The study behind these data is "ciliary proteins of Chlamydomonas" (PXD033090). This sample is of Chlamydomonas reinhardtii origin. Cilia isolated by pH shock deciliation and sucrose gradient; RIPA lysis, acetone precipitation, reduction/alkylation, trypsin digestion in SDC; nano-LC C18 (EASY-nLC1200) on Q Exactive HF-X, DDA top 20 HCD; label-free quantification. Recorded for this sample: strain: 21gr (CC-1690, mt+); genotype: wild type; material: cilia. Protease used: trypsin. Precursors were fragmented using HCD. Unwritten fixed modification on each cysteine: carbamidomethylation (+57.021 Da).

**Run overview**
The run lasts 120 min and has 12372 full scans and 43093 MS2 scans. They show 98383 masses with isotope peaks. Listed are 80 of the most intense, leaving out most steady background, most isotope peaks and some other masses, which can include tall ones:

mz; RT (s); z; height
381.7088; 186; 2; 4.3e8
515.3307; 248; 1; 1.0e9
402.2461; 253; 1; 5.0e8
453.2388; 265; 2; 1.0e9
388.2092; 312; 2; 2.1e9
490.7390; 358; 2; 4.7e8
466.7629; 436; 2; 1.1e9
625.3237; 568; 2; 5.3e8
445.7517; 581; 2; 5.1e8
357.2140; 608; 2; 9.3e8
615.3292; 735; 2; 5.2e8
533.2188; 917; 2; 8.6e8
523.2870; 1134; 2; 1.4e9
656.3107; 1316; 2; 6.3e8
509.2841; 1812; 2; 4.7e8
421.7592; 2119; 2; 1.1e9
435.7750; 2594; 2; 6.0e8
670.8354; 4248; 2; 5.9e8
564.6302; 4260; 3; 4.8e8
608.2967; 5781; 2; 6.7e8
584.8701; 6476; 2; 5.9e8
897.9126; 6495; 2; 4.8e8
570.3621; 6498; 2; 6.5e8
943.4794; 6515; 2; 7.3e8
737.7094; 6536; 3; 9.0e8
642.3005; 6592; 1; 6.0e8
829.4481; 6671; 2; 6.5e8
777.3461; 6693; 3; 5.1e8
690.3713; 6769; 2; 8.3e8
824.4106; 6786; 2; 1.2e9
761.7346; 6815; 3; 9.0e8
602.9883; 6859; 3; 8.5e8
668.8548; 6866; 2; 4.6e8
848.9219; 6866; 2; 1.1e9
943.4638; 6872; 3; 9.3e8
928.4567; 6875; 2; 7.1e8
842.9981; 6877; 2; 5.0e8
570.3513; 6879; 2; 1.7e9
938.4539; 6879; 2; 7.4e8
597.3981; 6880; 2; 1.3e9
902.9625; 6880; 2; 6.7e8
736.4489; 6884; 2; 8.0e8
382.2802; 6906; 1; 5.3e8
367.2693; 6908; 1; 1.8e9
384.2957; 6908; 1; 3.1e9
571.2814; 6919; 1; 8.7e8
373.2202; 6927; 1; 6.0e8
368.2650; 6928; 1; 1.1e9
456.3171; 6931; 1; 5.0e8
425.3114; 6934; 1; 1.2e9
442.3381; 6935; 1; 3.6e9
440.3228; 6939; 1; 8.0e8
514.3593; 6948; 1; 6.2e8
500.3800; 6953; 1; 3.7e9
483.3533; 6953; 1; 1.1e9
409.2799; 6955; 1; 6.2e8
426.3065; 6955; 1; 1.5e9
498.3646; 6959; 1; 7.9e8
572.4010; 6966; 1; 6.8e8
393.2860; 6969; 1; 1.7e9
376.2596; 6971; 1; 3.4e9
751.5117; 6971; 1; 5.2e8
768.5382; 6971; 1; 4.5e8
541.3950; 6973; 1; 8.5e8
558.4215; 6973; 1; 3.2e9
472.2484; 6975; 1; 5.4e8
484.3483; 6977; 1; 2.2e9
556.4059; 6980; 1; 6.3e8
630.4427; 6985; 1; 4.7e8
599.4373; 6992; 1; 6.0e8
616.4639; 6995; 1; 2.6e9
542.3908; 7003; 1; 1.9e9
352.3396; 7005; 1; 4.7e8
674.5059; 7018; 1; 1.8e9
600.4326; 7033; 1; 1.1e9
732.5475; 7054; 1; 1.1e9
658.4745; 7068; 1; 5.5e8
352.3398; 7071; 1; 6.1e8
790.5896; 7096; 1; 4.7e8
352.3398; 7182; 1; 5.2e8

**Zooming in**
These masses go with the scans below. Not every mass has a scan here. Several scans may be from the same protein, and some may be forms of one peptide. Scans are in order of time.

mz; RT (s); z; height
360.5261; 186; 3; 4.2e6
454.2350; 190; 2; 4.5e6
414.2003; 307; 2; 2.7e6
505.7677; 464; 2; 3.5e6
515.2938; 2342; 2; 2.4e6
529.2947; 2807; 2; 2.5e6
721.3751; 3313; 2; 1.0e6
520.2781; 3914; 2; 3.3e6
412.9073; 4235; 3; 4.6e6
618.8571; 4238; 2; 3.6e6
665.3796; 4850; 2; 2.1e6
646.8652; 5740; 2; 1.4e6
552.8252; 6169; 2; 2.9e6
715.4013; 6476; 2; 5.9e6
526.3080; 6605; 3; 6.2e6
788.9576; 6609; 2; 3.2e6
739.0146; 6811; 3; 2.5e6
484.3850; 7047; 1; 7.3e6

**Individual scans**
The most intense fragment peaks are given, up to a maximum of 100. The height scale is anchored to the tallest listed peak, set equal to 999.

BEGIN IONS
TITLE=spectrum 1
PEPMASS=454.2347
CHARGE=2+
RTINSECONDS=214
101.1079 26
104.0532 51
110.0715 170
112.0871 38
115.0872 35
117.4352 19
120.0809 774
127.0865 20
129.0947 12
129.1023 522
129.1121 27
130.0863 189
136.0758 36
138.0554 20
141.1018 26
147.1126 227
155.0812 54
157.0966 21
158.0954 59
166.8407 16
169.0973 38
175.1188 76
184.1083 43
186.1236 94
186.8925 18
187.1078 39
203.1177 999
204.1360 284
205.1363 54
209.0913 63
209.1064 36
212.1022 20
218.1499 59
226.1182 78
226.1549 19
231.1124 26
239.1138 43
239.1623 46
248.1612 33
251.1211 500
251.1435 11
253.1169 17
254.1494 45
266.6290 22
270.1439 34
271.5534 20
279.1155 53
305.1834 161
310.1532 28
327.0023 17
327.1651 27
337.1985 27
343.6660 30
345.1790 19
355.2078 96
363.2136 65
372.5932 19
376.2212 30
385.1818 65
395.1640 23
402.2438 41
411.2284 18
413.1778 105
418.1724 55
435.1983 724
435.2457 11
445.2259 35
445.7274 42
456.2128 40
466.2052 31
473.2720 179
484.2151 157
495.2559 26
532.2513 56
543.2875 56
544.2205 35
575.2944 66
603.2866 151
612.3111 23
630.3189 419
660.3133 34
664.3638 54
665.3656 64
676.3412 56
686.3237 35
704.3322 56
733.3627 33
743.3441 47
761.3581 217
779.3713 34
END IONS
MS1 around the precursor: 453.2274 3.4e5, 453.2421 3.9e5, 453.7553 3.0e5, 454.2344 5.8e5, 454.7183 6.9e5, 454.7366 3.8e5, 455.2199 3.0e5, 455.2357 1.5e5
Shortlist:
1) RYDPATGK (99%)
Source protein: adenylate kinase (CHLRE_12g519950v5, A0A2K3D425)
Labelled peaks:
101.1079 imm. K
112.0871 imm. R-NH3
129.1023 y1-H2O
129.1121 a1
130.0863 y1-NH3
136.0758 imm. Y
147.1126 y1
186.1236 y2-H2O
187.1078 y2-NH3
204.1360 y2
266.6290 b4^2
270.1439 int(PAT)
305.1834 y3
327.1651 int(PATG)
343.6660 b6-H2O^2
376.2212 y4
418.1724 b3-NH3
435.1983 b3
445.2259 precursor-H2O^2
473.2720 y5
532.2513 b4
575.2944 a5
603.2866 b5
676.3412 a6
686.3237 b6-H2O
704.3322 b6
733.3627 a7
743.3441 b7-H2O
761.3581 b7

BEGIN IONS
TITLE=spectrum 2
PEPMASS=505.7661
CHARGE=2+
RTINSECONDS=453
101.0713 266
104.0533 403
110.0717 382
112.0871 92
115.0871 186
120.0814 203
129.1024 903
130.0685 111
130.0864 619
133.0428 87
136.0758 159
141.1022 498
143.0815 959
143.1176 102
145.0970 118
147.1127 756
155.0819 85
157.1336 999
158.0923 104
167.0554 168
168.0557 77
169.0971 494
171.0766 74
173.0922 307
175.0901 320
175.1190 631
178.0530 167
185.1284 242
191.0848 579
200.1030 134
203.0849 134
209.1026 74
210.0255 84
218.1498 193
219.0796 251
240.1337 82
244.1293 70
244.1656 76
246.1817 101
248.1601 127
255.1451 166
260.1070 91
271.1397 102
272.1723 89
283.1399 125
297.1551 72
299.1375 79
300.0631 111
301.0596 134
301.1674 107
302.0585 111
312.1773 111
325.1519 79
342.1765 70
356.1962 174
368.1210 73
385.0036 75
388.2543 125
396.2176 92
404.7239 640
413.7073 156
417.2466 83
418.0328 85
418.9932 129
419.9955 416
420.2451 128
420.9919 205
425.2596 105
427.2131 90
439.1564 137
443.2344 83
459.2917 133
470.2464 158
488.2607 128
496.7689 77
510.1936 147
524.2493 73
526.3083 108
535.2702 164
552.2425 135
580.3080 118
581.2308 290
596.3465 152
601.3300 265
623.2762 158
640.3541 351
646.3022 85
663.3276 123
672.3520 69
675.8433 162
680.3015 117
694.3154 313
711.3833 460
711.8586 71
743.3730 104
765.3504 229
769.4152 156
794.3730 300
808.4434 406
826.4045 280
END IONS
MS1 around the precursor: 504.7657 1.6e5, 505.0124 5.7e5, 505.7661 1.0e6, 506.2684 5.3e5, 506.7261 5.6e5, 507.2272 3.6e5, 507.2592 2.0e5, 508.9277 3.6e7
Shortlist:
1) ALDDHAAAVK (99%)
Source protein: adenylate kinase (CHLRE_12g519950v5, A0A2K3D425)
Labelled peaks:
110.0717 imm. H
129.1024 y1-H2O
130.0864 y1-NH3
147.1127 y1
157.1336 a2
185.1284 b2
246.1817 y2
356.1962 y7^2
368.1210 int(DDH)
388.2543 y4
413.7073 y8^2
439.1564 int(DDHA)
459.2917 y5
470.2464 y9^2
496.7689 precursor-H2O^2
524.2493 a5
552.2425 b5
596.3465 y6
623.2762 b6
694.3154 b7
711.3833 y7
765.3504 b8
826.4045 y8

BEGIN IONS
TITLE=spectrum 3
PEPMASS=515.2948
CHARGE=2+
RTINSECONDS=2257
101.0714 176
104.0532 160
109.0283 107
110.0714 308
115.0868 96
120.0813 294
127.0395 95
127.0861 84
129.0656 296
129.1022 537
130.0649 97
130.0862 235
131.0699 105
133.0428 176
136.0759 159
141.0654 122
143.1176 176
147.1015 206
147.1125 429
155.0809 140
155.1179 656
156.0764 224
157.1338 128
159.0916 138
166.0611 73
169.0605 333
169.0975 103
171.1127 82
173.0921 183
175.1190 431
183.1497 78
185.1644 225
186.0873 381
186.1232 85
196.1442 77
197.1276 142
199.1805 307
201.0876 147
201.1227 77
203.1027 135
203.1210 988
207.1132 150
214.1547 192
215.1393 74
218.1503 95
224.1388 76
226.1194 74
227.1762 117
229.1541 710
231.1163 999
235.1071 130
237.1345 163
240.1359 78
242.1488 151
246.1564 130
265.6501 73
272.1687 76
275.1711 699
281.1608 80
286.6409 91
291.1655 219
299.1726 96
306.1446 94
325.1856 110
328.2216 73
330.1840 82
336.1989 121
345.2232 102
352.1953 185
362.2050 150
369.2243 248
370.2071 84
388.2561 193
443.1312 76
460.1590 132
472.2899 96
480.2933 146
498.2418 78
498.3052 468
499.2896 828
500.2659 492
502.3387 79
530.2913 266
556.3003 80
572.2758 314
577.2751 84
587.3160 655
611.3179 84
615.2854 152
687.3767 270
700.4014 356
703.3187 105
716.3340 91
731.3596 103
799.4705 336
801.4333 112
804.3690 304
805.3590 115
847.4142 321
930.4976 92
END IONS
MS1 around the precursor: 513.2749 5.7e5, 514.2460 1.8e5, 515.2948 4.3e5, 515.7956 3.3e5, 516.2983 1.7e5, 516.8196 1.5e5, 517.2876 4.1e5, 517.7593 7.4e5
Shortlist:
1) VMVLGPAASGK (99%)
Source protein: adenylate kinase (CHLRE_12g519950v5, A0A2K3D425)
Labelled peaks:
104.0532 imm. M
129.1022 y1-H2O
130.0862 y1-NH3
147.1125 y1
186.1232 y2-H2O
203.1210 a2
226.1194 int(GPA)
231.1163 b2
240.1359 int(PAA)
265.6501 y6^2
291.1655 y3
330.1840 b3
362.2050 y4
530.2913 y6
587.3160 y7
700.4014 y8
799.4705 y9
930.4976 y10

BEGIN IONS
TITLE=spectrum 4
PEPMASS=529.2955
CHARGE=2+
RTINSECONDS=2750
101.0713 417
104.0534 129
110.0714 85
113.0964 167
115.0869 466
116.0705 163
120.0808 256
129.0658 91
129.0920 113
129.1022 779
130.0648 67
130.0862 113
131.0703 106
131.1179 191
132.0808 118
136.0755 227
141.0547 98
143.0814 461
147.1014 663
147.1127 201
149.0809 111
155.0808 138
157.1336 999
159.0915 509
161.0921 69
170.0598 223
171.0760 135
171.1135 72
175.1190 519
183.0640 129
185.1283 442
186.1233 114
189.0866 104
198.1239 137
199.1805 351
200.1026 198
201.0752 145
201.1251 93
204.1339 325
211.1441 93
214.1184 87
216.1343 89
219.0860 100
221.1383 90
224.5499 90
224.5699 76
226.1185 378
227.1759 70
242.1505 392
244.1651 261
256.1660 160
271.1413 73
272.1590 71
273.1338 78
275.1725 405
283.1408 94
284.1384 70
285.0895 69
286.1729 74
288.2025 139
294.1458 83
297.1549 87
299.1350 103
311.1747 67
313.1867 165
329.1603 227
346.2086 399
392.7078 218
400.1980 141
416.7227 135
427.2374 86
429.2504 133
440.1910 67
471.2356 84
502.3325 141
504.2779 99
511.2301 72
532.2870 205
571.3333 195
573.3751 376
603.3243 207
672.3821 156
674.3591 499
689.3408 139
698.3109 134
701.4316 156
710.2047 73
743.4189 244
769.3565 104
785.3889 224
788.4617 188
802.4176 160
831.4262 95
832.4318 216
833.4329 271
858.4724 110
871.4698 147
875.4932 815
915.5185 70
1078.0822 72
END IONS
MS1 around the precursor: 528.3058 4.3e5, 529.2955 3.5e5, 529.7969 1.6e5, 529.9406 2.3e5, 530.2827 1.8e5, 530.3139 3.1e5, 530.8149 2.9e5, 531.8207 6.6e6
Shortlist:
1) AALQAAWAAGK (99%)
Source protein: adenylate kinase (CHLRE_12g519950v5, A0A2K3D425)
Labelled peaks:
101.0713 imm. Q
115.0869 a2
129.1022 y1-H2O
130.0862 y1-NH3
143.0814 b2
147.1127 y1
159.0915 imm. W
186.1233 y2-H2O
200.1026 int(AAG)
204.1339 y2
256.1660 b3
271.1413 int(QAA)
275.1725 y3
313.1867 int(ALQ)
329.1603 int(AAW)
346.2086 y4
400.1980 int(AAWA)
532.2870 y5
603.3243 y6
674.3591 y7
785.3889 y8-NH3
802.4176 y8

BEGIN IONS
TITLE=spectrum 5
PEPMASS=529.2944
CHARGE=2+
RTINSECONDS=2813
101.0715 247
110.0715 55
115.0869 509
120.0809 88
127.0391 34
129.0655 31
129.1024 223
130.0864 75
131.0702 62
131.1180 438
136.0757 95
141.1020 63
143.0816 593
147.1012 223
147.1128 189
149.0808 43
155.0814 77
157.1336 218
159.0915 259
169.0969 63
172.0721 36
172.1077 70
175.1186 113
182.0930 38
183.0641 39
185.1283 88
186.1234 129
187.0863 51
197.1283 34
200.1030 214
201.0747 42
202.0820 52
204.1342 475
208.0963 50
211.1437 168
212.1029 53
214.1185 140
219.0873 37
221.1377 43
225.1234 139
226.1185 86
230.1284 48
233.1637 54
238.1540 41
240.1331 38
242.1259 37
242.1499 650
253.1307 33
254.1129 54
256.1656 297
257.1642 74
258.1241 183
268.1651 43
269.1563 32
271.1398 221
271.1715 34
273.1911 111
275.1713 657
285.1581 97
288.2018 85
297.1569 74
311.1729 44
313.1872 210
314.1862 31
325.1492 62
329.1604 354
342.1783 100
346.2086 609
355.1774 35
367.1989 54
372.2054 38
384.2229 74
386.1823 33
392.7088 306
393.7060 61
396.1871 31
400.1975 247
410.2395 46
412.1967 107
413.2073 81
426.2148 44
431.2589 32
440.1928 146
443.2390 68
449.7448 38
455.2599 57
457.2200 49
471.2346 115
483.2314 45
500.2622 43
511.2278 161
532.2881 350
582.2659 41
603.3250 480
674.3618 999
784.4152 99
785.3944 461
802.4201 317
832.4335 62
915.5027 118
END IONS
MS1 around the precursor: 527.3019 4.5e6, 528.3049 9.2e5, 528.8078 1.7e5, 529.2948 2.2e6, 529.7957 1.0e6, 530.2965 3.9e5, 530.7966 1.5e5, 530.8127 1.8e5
The same precursor as scan 4. Recurring here: that scan's y1, y2, y3, y4, y5, y6, y7 and y8.
Shortlist:
1) AALQAAWAAGK (99%)
Source protein: adenylate kinase (CHLRE_12g519950v5, A0A2K3D425)
Labelled peaks:
101.0715 imm. Q
115.0869 a2
129.0655 int(AG)
129.1024 y1-H2O
130.0864 y1-NH3
143.0816 b2
147.1128 y1
157.1336 int(AL-CO)
159.0915 imm. W
172.1077 int(QA-CO)
185.1283 int(AL)
186.1234 y2-H2O
200.1030 int(QA)
204.1342 y2
230.1284 int(AW-CO)
238.1540 b3-H2O
242.1499 int(LQ)
256.1656 b3
258.1241 int(AW)
271.1398 int(QAA)
275.1713 y3
313.1872 int(ALQ)
329.1604 int(AAW)
346.2086 y4
367.1989 b4-NH3
384.2229 b4
386.1823 int(WAAG)
400.1975 int(AAWA)
449.7448 y9-NH3^2
455.2599 b5
457.2200 int(QAAW)
532.2881 y5
603.3250 y6
674.3618 y7
785.3944 y8-NH3
802.4201 y8
915.5027 y9

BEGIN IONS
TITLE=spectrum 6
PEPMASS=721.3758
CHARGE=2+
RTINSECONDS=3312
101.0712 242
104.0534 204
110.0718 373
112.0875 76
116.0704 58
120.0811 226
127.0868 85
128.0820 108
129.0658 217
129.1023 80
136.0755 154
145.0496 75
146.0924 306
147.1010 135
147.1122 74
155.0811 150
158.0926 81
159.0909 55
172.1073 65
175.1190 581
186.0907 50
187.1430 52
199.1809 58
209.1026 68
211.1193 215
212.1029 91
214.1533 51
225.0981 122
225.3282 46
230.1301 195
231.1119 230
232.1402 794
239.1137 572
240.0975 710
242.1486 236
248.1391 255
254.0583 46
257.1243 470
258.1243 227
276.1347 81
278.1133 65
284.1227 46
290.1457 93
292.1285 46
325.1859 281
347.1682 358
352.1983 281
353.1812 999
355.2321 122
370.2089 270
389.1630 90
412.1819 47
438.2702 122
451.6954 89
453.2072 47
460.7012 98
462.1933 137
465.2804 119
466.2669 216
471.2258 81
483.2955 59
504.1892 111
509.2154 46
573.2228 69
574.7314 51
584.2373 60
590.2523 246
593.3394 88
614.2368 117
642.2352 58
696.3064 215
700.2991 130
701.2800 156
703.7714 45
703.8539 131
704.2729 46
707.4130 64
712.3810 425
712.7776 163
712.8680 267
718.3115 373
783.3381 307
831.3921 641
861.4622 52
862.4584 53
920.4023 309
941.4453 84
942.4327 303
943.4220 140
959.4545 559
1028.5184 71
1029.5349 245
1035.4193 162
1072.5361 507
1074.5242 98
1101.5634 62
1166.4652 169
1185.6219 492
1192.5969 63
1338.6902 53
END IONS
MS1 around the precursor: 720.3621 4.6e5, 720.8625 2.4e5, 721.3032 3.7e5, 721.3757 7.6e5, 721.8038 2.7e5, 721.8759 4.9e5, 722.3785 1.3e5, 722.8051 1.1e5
Shortlist:
1) QQLLQLQQDDGR (99%)
Source protein: adenylate kinase (CHLRE_12g519950v5, A0A2K3D425)
Labelled peaks:
101.0712 a1
112.0875 imm. R-NH3
158.0926 y1-NH3
175.1190 y1
214.1533 int(QL-CO)
232.1402 y2
239.1137 b2-H2O
240.0975 b2-NH3
242.1486 int(QL)
257.1243 b2
347.1682 y3
352.1983 b3-H2O
353.1812 b3-NH3
355.2321 int(QLL)
370.2089 b3
462.1933 y4
465.2804 b4-H2O
466.2669 b4-NH3
471.2258 y8-H2O^2
483.2955 b4
573.2228 y5-NH3
590.2523 y5
593.3394 b5-H2O
700.2991 y6-H2O
701.2800 y6-NH3
707.4130 b6-NH3
718.3115 y6
831.3921 y7
941.4453 y8-H2O
942.4327 y8-NH3
959.4545 y8
1072.5361 y9
1185.6219 y10
1192.5969 b10-H2O
Probable co-eluting peptide: QFMDHSGWYDR/2 at m/z 721.30, with b2 276.1347, y2 290.1457, y3 453.2072, y5 696.3064, y6 783.3381, y7 920.4023, y9 1166.4652

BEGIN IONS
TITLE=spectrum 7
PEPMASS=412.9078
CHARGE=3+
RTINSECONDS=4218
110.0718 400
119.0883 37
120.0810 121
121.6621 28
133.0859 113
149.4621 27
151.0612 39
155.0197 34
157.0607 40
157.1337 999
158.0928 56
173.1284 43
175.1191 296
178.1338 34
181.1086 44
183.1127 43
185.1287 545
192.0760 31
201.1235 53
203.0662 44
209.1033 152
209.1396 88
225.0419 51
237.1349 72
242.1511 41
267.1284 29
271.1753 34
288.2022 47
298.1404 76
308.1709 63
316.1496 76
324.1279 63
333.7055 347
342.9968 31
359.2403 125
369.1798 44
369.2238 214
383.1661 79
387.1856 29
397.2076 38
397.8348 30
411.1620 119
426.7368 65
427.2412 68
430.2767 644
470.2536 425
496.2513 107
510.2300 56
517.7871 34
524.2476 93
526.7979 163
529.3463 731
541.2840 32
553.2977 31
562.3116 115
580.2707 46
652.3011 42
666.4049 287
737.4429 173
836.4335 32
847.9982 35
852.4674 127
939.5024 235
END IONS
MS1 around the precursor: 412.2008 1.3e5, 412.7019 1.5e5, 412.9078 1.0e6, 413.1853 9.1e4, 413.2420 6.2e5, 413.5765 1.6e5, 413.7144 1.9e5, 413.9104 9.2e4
Shortlist:
1) LALSDAHVAALR (99%)
Source protein: adenylate kinase (CHLRE_12g519950v5, A0A2K3D425)
Labelled peaks:
110.0718 imm. H
157.1337 a2
158.0928 y1-NH3
173.1284 int(LS-CO)
175.1191 y1
181.1086 int(AH-CO)
183.1127 int(LS-H2O)
185.1287 b2
201.1235 int(LS)
203.0662 int(SD)
209.1033 int(AH)
209.1396 int(HV-CO)
237.1349 int(HV)
242.1511 int(VAA)
271.1753 y2-NH3
288.2022 y2
298.1404 int(LSD-H2O)
308.1709 int(AHV)
316.1496 int(LSD)
324.1279 int(DAH)
333.7055 y6^2
359.2403 y3
369.2238 y7^2
387.1856 int(ALSD)
411.1620 int(SDAH)
426.7368 y8^2
427.2412 y8^2 iso1
430.2767 y4
470.2536 y9^2
517.7871 y10-H2O^2
526.7979 y10^2
529.3463 y5
553.2977 b6-H2O
562.3116 y11^2
666.4049 y6
737.4429 y7
852.4674 y8
939.5024 y9

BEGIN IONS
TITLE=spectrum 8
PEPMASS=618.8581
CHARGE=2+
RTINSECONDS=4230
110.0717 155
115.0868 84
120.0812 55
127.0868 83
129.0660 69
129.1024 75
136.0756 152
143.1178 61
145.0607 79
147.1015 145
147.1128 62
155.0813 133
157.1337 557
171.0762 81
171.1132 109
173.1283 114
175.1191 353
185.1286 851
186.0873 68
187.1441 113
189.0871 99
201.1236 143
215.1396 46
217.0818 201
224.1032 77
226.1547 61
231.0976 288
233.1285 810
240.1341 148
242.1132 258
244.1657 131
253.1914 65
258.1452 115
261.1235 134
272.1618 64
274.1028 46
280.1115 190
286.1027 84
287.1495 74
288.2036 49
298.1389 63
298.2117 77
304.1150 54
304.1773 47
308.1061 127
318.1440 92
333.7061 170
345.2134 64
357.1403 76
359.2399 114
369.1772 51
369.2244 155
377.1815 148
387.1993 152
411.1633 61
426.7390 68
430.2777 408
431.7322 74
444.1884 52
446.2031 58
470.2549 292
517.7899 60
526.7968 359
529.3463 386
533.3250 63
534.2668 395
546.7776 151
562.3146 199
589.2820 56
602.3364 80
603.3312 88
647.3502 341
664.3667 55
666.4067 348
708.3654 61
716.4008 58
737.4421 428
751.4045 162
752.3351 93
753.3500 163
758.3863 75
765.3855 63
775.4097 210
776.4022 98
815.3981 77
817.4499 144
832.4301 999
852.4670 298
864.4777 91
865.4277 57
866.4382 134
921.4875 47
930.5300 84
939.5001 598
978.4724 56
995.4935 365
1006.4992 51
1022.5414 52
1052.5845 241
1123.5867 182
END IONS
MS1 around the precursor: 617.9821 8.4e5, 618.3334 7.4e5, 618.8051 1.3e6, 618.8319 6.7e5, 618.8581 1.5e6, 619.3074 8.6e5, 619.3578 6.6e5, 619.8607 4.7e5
Same neutral mass as scan 7, at another charge and at about the same time. Shared peaks include that scan's y7, y7^2, y8, y8^2, y9, y9^2, y10^2 and y11^2.
Shortlist:
1) LALSDAHVAALR (99%)
Source protein: adenylate kinase (CHLRE_12g519950v5, A0A2K3D425)
Labelled peaks:
110.0717 imm. H
157.1337 a2
175.1191 y1
185.1286 b2
272.1618 int(ALS)
274.1028 int(SDA)
288.2036 y2
298.2117 b3
333.7061 y6^2
359.2399 y3
369.2244 y7^2
411.1633 int(SDAH)
426.7390 y8^2
430.2777 y4
470.2549 y9^2
517.7899 y10-H2O^2
526.7968 y10^2
529.3463 y5
562.3146 y11^2
666.4067 y6
708.3654 b7
737.4421 y7
852.4670 y8
921.4875 y9-H2O
939.5001 y9
1052.5845 y10

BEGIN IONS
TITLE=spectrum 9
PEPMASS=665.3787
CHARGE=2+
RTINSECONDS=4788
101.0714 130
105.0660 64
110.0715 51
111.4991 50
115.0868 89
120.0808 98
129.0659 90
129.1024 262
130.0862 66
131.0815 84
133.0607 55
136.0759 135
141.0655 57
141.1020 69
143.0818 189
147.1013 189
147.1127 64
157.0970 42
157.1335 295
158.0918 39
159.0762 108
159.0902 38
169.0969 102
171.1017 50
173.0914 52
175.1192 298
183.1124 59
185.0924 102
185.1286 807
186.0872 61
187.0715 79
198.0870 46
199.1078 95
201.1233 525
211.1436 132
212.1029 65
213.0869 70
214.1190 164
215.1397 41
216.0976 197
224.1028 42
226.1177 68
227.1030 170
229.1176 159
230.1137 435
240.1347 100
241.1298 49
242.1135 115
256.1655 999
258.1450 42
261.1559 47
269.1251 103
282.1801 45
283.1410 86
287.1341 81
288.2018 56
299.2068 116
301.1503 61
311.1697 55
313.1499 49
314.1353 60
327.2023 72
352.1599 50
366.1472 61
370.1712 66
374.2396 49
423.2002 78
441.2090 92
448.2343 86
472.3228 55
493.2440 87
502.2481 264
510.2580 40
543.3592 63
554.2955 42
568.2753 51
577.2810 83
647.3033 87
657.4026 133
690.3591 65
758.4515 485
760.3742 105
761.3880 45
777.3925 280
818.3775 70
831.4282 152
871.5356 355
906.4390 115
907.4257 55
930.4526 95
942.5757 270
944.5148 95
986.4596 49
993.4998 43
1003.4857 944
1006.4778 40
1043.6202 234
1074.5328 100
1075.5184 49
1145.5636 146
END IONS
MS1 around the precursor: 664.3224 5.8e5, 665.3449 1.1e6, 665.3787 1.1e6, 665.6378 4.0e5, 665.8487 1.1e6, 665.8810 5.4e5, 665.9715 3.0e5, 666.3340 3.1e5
Shortlist:
1) GAGTTAITNAALLR (99%)
Source protein: adenylate kinase (CHLRE_12g519950v5, A0A2K3D425)
Labelled peaks:
101.0714 a2
129.0659 b2
158.0918 a3
175.1192 y1
186.0872 b3
269.1251 b4-H2O
287.1341 b4
288.2018 y2
370.1712 b5-H2O
441.2090 b6-H2O
472.3228 y4
543.3592 y5
554.2955 b7-H2O
657.4026 y6
758.4515 y7
871.5356 y8
942.5757 y9
1043.6202 y10
Probable co-eluting peptide: LAAAPESLELCR/2 at m/z 665.35, with b2 185.1286, b3 256.1655, b4 327.2023, y3 448.2343, y5 690.3591, y6 777.3925, y7 906.4390, y8 1003.4857, y10 1145.5636

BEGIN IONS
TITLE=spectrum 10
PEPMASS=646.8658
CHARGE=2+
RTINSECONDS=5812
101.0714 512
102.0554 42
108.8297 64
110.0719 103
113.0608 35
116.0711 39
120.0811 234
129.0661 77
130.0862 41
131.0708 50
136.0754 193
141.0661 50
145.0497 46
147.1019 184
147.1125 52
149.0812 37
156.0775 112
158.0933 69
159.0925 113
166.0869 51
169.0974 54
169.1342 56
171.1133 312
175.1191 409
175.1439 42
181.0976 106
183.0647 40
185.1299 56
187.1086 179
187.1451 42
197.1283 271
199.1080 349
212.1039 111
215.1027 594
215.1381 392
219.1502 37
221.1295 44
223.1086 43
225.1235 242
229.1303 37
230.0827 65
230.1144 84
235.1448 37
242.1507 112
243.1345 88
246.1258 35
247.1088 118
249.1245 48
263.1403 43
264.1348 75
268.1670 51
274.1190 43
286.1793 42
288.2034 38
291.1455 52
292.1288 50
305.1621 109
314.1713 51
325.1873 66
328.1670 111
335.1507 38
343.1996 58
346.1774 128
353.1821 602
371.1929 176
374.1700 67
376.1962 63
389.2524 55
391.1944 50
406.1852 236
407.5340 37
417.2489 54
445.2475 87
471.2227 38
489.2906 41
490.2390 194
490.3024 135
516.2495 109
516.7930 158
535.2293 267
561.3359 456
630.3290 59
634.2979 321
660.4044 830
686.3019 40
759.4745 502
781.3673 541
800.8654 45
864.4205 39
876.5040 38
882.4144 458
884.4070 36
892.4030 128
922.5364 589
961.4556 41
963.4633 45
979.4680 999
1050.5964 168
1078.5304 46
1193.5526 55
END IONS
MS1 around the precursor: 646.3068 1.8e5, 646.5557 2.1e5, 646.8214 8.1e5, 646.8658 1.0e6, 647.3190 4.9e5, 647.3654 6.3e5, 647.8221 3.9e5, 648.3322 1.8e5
Shortlist:
1) ELQYVVATTLR (99%)
Source protein: adenylate kinase (CHLRE_12g519950v5, A0A2K3D425)
Labelled peaks:
101.0714 imm. Q
102.0554 a1
136.0754 imm. Y
158.0933 y1-NH3
175.1191 y1
215.1381 a2
225.1235 b2-H2O
243.1345 b2
288.2034 y2
343.1996 a3
353.1821 b3-H2O
371.1929 b3
389.2524 y3
490.3024 y4
516.2495 b4-H2O
516.7930 y9-H2O^2
561.3359 y5
660.4044 y6
759.4745 y7
922.5364 y8
1050.5964 y9
Probable co-eluting peptide: VDVPTFVEACR/2 at m/z 646.82, with b2 215.1027, b3 314.1713, y2 335.1507, y3 406.1852, y4 535.2293, y5 634.2979, y6 781.3673, y7 882.4144, y8 979.4680, y9 1078.5304

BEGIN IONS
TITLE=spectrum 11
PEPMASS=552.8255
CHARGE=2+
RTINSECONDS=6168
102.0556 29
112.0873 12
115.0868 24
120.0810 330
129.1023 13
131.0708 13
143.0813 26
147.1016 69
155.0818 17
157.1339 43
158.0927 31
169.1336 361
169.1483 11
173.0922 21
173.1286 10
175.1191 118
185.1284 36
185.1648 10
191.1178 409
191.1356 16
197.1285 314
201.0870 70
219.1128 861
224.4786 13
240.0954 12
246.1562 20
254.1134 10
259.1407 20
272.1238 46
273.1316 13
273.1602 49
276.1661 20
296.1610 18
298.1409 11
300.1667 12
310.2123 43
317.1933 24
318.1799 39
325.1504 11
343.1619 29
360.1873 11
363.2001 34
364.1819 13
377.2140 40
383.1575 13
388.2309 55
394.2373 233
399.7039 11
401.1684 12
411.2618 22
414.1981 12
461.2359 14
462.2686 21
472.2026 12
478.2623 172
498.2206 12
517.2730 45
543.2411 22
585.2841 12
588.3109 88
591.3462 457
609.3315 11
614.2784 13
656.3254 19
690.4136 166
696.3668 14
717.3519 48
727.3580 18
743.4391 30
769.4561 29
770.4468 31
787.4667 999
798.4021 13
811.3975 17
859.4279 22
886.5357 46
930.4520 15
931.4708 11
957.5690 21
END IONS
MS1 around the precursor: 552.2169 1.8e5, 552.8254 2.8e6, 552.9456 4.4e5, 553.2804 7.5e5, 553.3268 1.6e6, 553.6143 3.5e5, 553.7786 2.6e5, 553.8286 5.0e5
Shortlist:
1) FAVPVITTTR (99%)
Source protein: adenylate kinase (CHLRE_12g519950v5, A0A2K3D425)
Labelled peaks:
112.0873 imm. R-NH3
120.0810 imm. F
158.0927 y1-NH3
169.1336 int(VP-CO)
175.1191 y1
191.1178 a2
197.1285 int(VP)
219.1128 b2
259.1407 y2-NH3
276.1661 y2
300.1667 b3-H2O
310.2123 int(PVI)
318.1799 b3
360.1873 y3-NH3
377.2140 y3
394.2373 y7^2
411.2618 int(PVIT)
461.2359 y4-NH3
478.2623 y4
591.3462 y5
690.4136 y6
769.4561 y7-H2O
770.4468 y7-NH3
787.4667 y7
886.5357 y8
957.5690 y9

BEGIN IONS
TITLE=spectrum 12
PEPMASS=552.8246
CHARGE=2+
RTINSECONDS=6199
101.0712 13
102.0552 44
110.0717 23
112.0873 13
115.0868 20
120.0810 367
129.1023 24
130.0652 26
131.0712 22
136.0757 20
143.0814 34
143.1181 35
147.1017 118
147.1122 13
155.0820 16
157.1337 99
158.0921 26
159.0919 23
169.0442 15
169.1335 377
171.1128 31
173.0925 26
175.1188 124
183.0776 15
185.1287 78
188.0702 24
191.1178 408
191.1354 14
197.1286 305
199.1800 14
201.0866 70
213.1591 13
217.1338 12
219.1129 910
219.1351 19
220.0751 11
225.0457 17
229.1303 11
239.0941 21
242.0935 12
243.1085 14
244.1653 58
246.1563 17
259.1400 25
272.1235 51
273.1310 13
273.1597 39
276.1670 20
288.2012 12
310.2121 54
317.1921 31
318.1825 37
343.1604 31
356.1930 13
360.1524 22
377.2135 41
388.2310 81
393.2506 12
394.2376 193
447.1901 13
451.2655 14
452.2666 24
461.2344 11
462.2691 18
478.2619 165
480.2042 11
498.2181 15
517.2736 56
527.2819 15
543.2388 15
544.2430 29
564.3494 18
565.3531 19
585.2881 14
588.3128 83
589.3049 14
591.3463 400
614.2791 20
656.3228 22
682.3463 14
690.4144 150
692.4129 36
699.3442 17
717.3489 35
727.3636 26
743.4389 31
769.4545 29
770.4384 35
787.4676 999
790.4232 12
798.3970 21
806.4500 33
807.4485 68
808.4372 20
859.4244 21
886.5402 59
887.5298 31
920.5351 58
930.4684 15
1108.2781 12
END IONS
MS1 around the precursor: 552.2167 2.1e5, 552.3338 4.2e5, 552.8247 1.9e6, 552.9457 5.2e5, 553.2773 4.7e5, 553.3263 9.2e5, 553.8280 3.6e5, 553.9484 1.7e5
The same precursor as scan 11. Recurring here: scan 11's y2, y3, y4, y5, y6, y7, y7^2 and y8.
Shortlist:
1) FAVPVITTTR (99%)
Source protein: adenylate kinase (CHLRE_12g519950v5, A0A2K3D425)
Labelled peaks:
112.0873 imm. R-NH3
120.0810 imm. F
143.1181 int(AV-CO)
158.0921 y1-NH3
169.1335 int(VP-CO)
171.1128 int(AV)
175.1188 y1
191.1178 a2
197.1286 int(VP)
213.1591 int(VI)
219.1129 b2
259.1400 y2-NH3
276.1670 y2
310.2121 int(PVI)
318.1825 b3
377.2135 y3
394.2376 y7^2
461.2344 y4-NH3
478.2619 y4
591.3463 y5
690.4144 y6
769.4545 y7-H2O
770.4384 y7-NH3
787.4676 y7
886.5402 y8

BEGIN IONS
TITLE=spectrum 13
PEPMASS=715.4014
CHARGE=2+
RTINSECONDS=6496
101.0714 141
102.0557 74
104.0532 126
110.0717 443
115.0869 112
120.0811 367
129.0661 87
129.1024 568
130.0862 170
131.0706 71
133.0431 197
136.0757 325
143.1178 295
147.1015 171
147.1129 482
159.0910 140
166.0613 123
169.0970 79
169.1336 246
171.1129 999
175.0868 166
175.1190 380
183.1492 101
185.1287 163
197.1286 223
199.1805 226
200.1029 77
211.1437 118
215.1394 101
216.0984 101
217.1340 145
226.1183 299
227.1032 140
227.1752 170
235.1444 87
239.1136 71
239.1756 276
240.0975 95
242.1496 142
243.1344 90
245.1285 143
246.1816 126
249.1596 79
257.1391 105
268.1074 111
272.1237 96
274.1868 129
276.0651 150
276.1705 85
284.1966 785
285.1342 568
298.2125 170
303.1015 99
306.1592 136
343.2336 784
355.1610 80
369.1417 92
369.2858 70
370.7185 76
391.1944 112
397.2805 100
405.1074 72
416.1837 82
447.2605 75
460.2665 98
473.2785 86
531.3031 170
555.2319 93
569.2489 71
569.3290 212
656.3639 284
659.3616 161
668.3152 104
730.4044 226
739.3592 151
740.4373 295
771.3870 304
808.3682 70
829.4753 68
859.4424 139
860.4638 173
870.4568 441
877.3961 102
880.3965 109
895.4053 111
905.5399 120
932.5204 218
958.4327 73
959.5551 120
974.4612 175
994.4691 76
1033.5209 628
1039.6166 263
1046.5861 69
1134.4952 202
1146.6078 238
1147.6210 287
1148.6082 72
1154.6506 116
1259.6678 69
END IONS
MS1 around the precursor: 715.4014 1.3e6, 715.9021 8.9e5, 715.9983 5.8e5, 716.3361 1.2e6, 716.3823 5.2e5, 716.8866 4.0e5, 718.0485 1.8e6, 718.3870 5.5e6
Shortlist:
1) VALLYVDSPEPVK (99%)
Source protein: adenylate kinase (CHLRE_12g519950v5, A0A2K3D425)
Labelled peaks:
102.0557 imm. E
129.1024 y1-H2O
130.0862 y1-NH3
136.0757 imm. Y
143.1178 a2
147.1129 y1
171.1129 b2
246.1816 y2
284.1966 b3
298.2125 int(ALL)
343.2336 y3
369.2858 a4
397.2805 b4
569.3290 y5
656.3639 y6
771.3870 y7
870.4568 y8
1033.5209 y9
1146.6078 y10
1147.6210 y10 iso1
Probable co-eluting peptide: VSCHALASSVCDEAQAWVR/3 at m/z 716.00, with y1 175.1190, y2 274.1868, y3 460.2665, y4 531.3031, b5 555.2319, y5 659.3616, b6 668.3152, y6 730.4044, b7 739.3592, y7 859.4424, y9 1134.4952

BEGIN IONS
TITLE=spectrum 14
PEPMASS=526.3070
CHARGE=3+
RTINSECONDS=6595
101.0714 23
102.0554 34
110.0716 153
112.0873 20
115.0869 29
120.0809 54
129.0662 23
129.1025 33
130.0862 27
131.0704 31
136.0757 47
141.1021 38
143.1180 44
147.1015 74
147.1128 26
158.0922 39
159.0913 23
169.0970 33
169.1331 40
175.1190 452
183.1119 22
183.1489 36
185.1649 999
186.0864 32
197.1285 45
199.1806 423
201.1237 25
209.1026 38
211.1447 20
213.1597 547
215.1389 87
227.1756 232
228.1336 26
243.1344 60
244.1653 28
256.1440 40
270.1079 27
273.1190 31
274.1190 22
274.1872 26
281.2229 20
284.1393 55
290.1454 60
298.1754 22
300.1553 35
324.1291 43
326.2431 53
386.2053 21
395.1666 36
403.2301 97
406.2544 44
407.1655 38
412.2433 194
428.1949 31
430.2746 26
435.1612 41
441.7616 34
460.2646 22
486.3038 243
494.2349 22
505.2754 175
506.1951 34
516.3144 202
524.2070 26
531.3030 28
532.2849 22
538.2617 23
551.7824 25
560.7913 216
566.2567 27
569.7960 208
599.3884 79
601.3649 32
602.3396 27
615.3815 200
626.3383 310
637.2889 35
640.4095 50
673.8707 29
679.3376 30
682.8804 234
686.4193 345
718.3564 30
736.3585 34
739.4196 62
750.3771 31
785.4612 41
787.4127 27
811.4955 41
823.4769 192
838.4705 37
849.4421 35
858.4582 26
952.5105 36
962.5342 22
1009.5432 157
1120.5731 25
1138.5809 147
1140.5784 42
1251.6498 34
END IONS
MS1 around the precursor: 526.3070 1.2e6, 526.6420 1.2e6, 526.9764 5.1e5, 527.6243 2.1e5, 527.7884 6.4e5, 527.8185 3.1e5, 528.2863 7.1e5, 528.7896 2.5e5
Shortlist:
1) VLLLEGEHAVLLDR (99%)
Source protein: adenylate kinase (CHLRE_12g519950v5, A0A2K3D425)
Labelled peaks:
102.0554 imm. E
110.0716 imm. H
112.0873 imm. R-NH3
158.0922 y1-NH3
175.1190 y1
185.1649 a2
199.1806 int(LL-CO)
209.1026 int(HA)
213.1597 b2
215.1389 int(LE-CO)
227.1756 int(LL)
243.1344 int(LE)
273.1190 y2-NH3
290.1454 y2
300.1553 int(LEG)
324.1291 int(GEH)
326.2431 b3
386.2053 y3-NH3
395.1666 int(GEHA)
403.2301 y3
412.2433 y7^2
505.2754 y9^2
516.3144 y4
531.3030 b10^2
560.7913 y10-H2O^2
569.7960 y10^2
615.3815 y5
626.3383 y11^2
673.8707 y12-H2O^2
682.8804 y12^2
686.4193 y6
739.4196 y13^2
823.4769 y7
962.5342 b9
1009.5432 y9
1120.5731 y10-H2O
1138.5809 y10

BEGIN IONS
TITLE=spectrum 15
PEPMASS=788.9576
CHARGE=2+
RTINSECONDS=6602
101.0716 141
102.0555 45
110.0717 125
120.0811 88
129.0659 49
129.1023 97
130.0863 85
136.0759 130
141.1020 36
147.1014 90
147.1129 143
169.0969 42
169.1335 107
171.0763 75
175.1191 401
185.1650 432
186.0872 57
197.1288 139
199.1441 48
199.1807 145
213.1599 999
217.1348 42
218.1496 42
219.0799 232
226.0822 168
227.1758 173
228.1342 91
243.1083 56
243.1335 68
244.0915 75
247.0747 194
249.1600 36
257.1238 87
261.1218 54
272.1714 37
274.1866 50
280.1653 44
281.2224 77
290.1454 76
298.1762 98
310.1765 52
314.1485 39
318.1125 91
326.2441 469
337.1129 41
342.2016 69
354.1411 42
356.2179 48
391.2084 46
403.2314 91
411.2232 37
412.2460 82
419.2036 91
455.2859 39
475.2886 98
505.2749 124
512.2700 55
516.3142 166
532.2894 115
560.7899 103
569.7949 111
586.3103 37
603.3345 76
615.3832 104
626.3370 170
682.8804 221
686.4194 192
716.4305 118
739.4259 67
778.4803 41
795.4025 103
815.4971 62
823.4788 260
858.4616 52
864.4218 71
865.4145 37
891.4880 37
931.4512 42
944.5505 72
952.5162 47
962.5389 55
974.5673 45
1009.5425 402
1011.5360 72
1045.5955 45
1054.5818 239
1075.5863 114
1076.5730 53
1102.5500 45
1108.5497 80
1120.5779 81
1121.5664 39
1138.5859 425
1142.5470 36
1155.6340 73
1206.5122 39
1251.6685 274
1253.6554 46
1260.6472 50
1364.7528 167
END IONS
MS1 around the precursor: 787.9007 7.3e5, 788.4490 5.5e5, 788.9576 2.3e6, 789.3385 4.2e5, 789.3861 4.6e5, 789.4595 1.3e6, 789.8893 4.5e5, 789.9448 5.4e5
The same neutral mass as scan 14, in a different charge state and at about the same time. Recurring here: scan 14's y7^2, y9, y9^2, y10, y10^2, y11^2, y12^2 and y13^2.
Shortlist:
1) VLLLEGEHAVLLDR (99%)
Source protein: adenylate kinase (CHLRE_12g519950v5, A0A2K3D425)
Labelled peaks:
102.0555 imm. E
110.0717 imm. H
175.1191 y1
185.1650 a2
199.1807 int(LL-CO)
213.1599 b2
227.1758 int(LL)
243.1335 int(LE)
290.1454 y2
326.2441 b3
342.2016 int(LLD)
356.2179 int(LLE)
403.2314 y3
412.2460 y7^2
505.2749 y9^2
516.3142 y4
560.7899 y10-H2O^2
569.7949 y10^2
615.3832 y5
626.3370 y11^2
682.8804 y12^2
686.4194 y6
739.4259 y13^2
823.4788 y7
891.4880 b8
952.5162 y8
962.5389 b9
1009.5425 y9
1120.5779 y10-H2O
1121.5664 y10-NH3
1138.5859 y10
1251.6685 y11
1364.7528 y12

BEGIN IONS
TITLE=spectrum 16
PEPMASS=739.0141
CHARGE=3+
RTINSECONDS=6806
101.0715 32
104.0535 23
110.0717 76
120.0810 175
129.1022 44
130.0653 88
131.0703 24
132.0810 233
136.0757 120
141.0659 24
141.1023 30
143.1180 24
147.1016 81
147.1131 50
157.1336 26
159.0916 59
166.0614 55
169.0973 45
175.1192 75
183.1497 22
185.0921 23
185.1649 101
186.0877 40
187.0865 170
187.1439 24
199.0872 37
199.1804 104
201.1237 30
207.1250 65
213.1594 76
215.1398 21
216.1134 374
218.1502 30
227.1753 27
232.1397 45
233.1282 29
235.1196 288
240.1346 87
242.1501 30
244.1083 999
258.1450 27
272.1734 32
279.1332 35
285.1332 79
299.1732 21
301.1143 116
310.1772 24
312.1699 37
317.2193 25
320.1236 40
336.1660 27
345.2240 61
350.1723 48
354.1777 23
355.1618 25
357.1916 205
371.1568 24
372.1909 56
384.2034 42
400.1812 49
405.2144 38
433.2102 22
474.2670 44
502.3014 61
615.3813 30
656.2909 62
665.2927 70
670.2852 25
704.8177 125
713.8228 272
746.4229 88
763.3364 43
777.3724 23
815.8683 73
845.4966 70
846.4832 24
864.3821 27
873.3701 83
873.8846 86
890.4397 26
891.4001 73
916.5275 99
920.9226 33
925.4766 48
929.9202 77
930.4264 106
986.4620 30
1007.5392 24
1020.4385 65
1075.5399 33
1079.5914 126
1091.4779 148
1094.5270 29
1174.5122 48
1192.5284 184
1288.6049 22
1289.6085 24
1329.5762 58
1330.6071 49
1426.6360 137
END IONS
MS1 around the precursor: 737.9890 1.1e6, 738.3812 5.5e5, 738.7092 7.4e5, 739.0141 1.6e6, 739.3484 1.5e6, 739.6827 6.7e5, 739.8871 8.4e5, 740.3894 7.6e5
Shortlist:
1) GWLLDGFPHTAEQCEELGR (99%)
Source protein: adenylate kinase (CHLRE_12g519950v5, A0A2K3D425)
Labelled peaks:
101.0715 imm. Q
110.0717 imm. H
120.0810 imm. F
159.0916 imm. W
175.1192 y1
199.1804 int(LL-CO)
207.1250 int(PH-CO)
216.1134 a2
227.1753 int(LL)
232.1397 y2
235.1196 int(PH)
244.1083 b2
320.1236 int(DGF)
336.1660 int(PHT)
345.2240 y3
357.1916 b3
433.2102 int(LDGF)
474.2670 y4
656.2909 y11-H2O^2
665.2927 y11^2
704.8177 y12-H2O^2
713.8228 y12^2
763.3364 y6
815.8683 y14^2
864.3821 y15-H2O^2
873.3701 y15^2
891.4001 y7
920.9226 y16-H2O^2
929.9202 y16^2
930.4264 y16^2 iso1
986.4620 y17^2
1020.4385 y8
1091.4779 y9
1174.5122 y10-H2O
1192.5284 y10
1329.5762 y11
1426.6360 y12
Probable co-eluting peptide: GGADVYAVMLGQVAK/2 at m/z 739.89, with y1 147.1131, b3 186.0877, y2 218.1502, b4 301.1143, y3 317.2193, b5 400.1812, y5 502.3014, y6 615.3813, y7 746.4229, y9 916.5275, y10 1079.5914

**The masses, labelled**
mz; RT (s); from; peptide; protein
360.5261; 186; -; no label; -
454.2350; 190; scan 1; RYDPATGK; adenylate kinase (A0A2K3D425)
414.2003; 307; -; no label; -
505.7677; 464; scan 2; ALDDHAAAVK; adenylate kinase (A0A2K3D425)
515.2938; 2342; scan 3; VMVLGPAASGK; adenylate kinase (A0A2K3D425)
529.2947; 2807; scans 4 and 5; AALQAAWAAGK; adenylate kinase (A0A2K3D425)
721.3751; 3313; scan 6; QQLLQLQQDDGR; adenylate kinase (A0A2K3D425)
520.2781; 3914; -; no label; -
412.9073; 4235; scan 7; LALSDAHVAALR; adenylate kinase (A0A2K3D425)
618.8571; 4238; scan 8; LALSDAHVAALR; adenylate kinase (A0A2K3D425)
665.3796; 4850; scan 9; GAGTTAITNAALLR; adenylate kinase (A0A2K3D425)
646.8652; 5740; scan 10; ELQYVVATTLR; adenylate kinase (A0A2K3D425)
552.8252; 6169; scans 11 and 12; FAVPVITTTR; adenylate kinase (A0A2K3D425)
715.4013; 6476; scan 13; VALLYVDSPEPVK; adenylate kinase (A0A2K3D425)
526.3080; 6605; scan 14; VLLLEGEHAVLLDR; adenylate kinase (A0A2K3D425)
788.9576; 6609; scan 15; VLLLEGEHAVLLDR; adenylate kinase (A0A2K3D425)
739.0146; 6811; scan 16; GWLLDGFPHTAEQCEELGR; adenylate kinase (A0A2K3D425)
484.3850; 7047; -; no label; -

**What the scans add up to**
- Scans 1, 2, 3, 4, 5, 6, 7, 8, 9, 10, 11, 12, 13, 14, 15 and 16: 12 peptides of adenylate kinase (CHLRE_12g519950v5, A0A2K3D425). These scans cover residues 863-876, 1041-1050, 1241-1251, 1319-1337, 1345-1358, 1363-1370, 1418-1429, 1475-1485, 1489-1500, 1543-1555, 1690-1700 and 1843-1852 of its 2540 residues.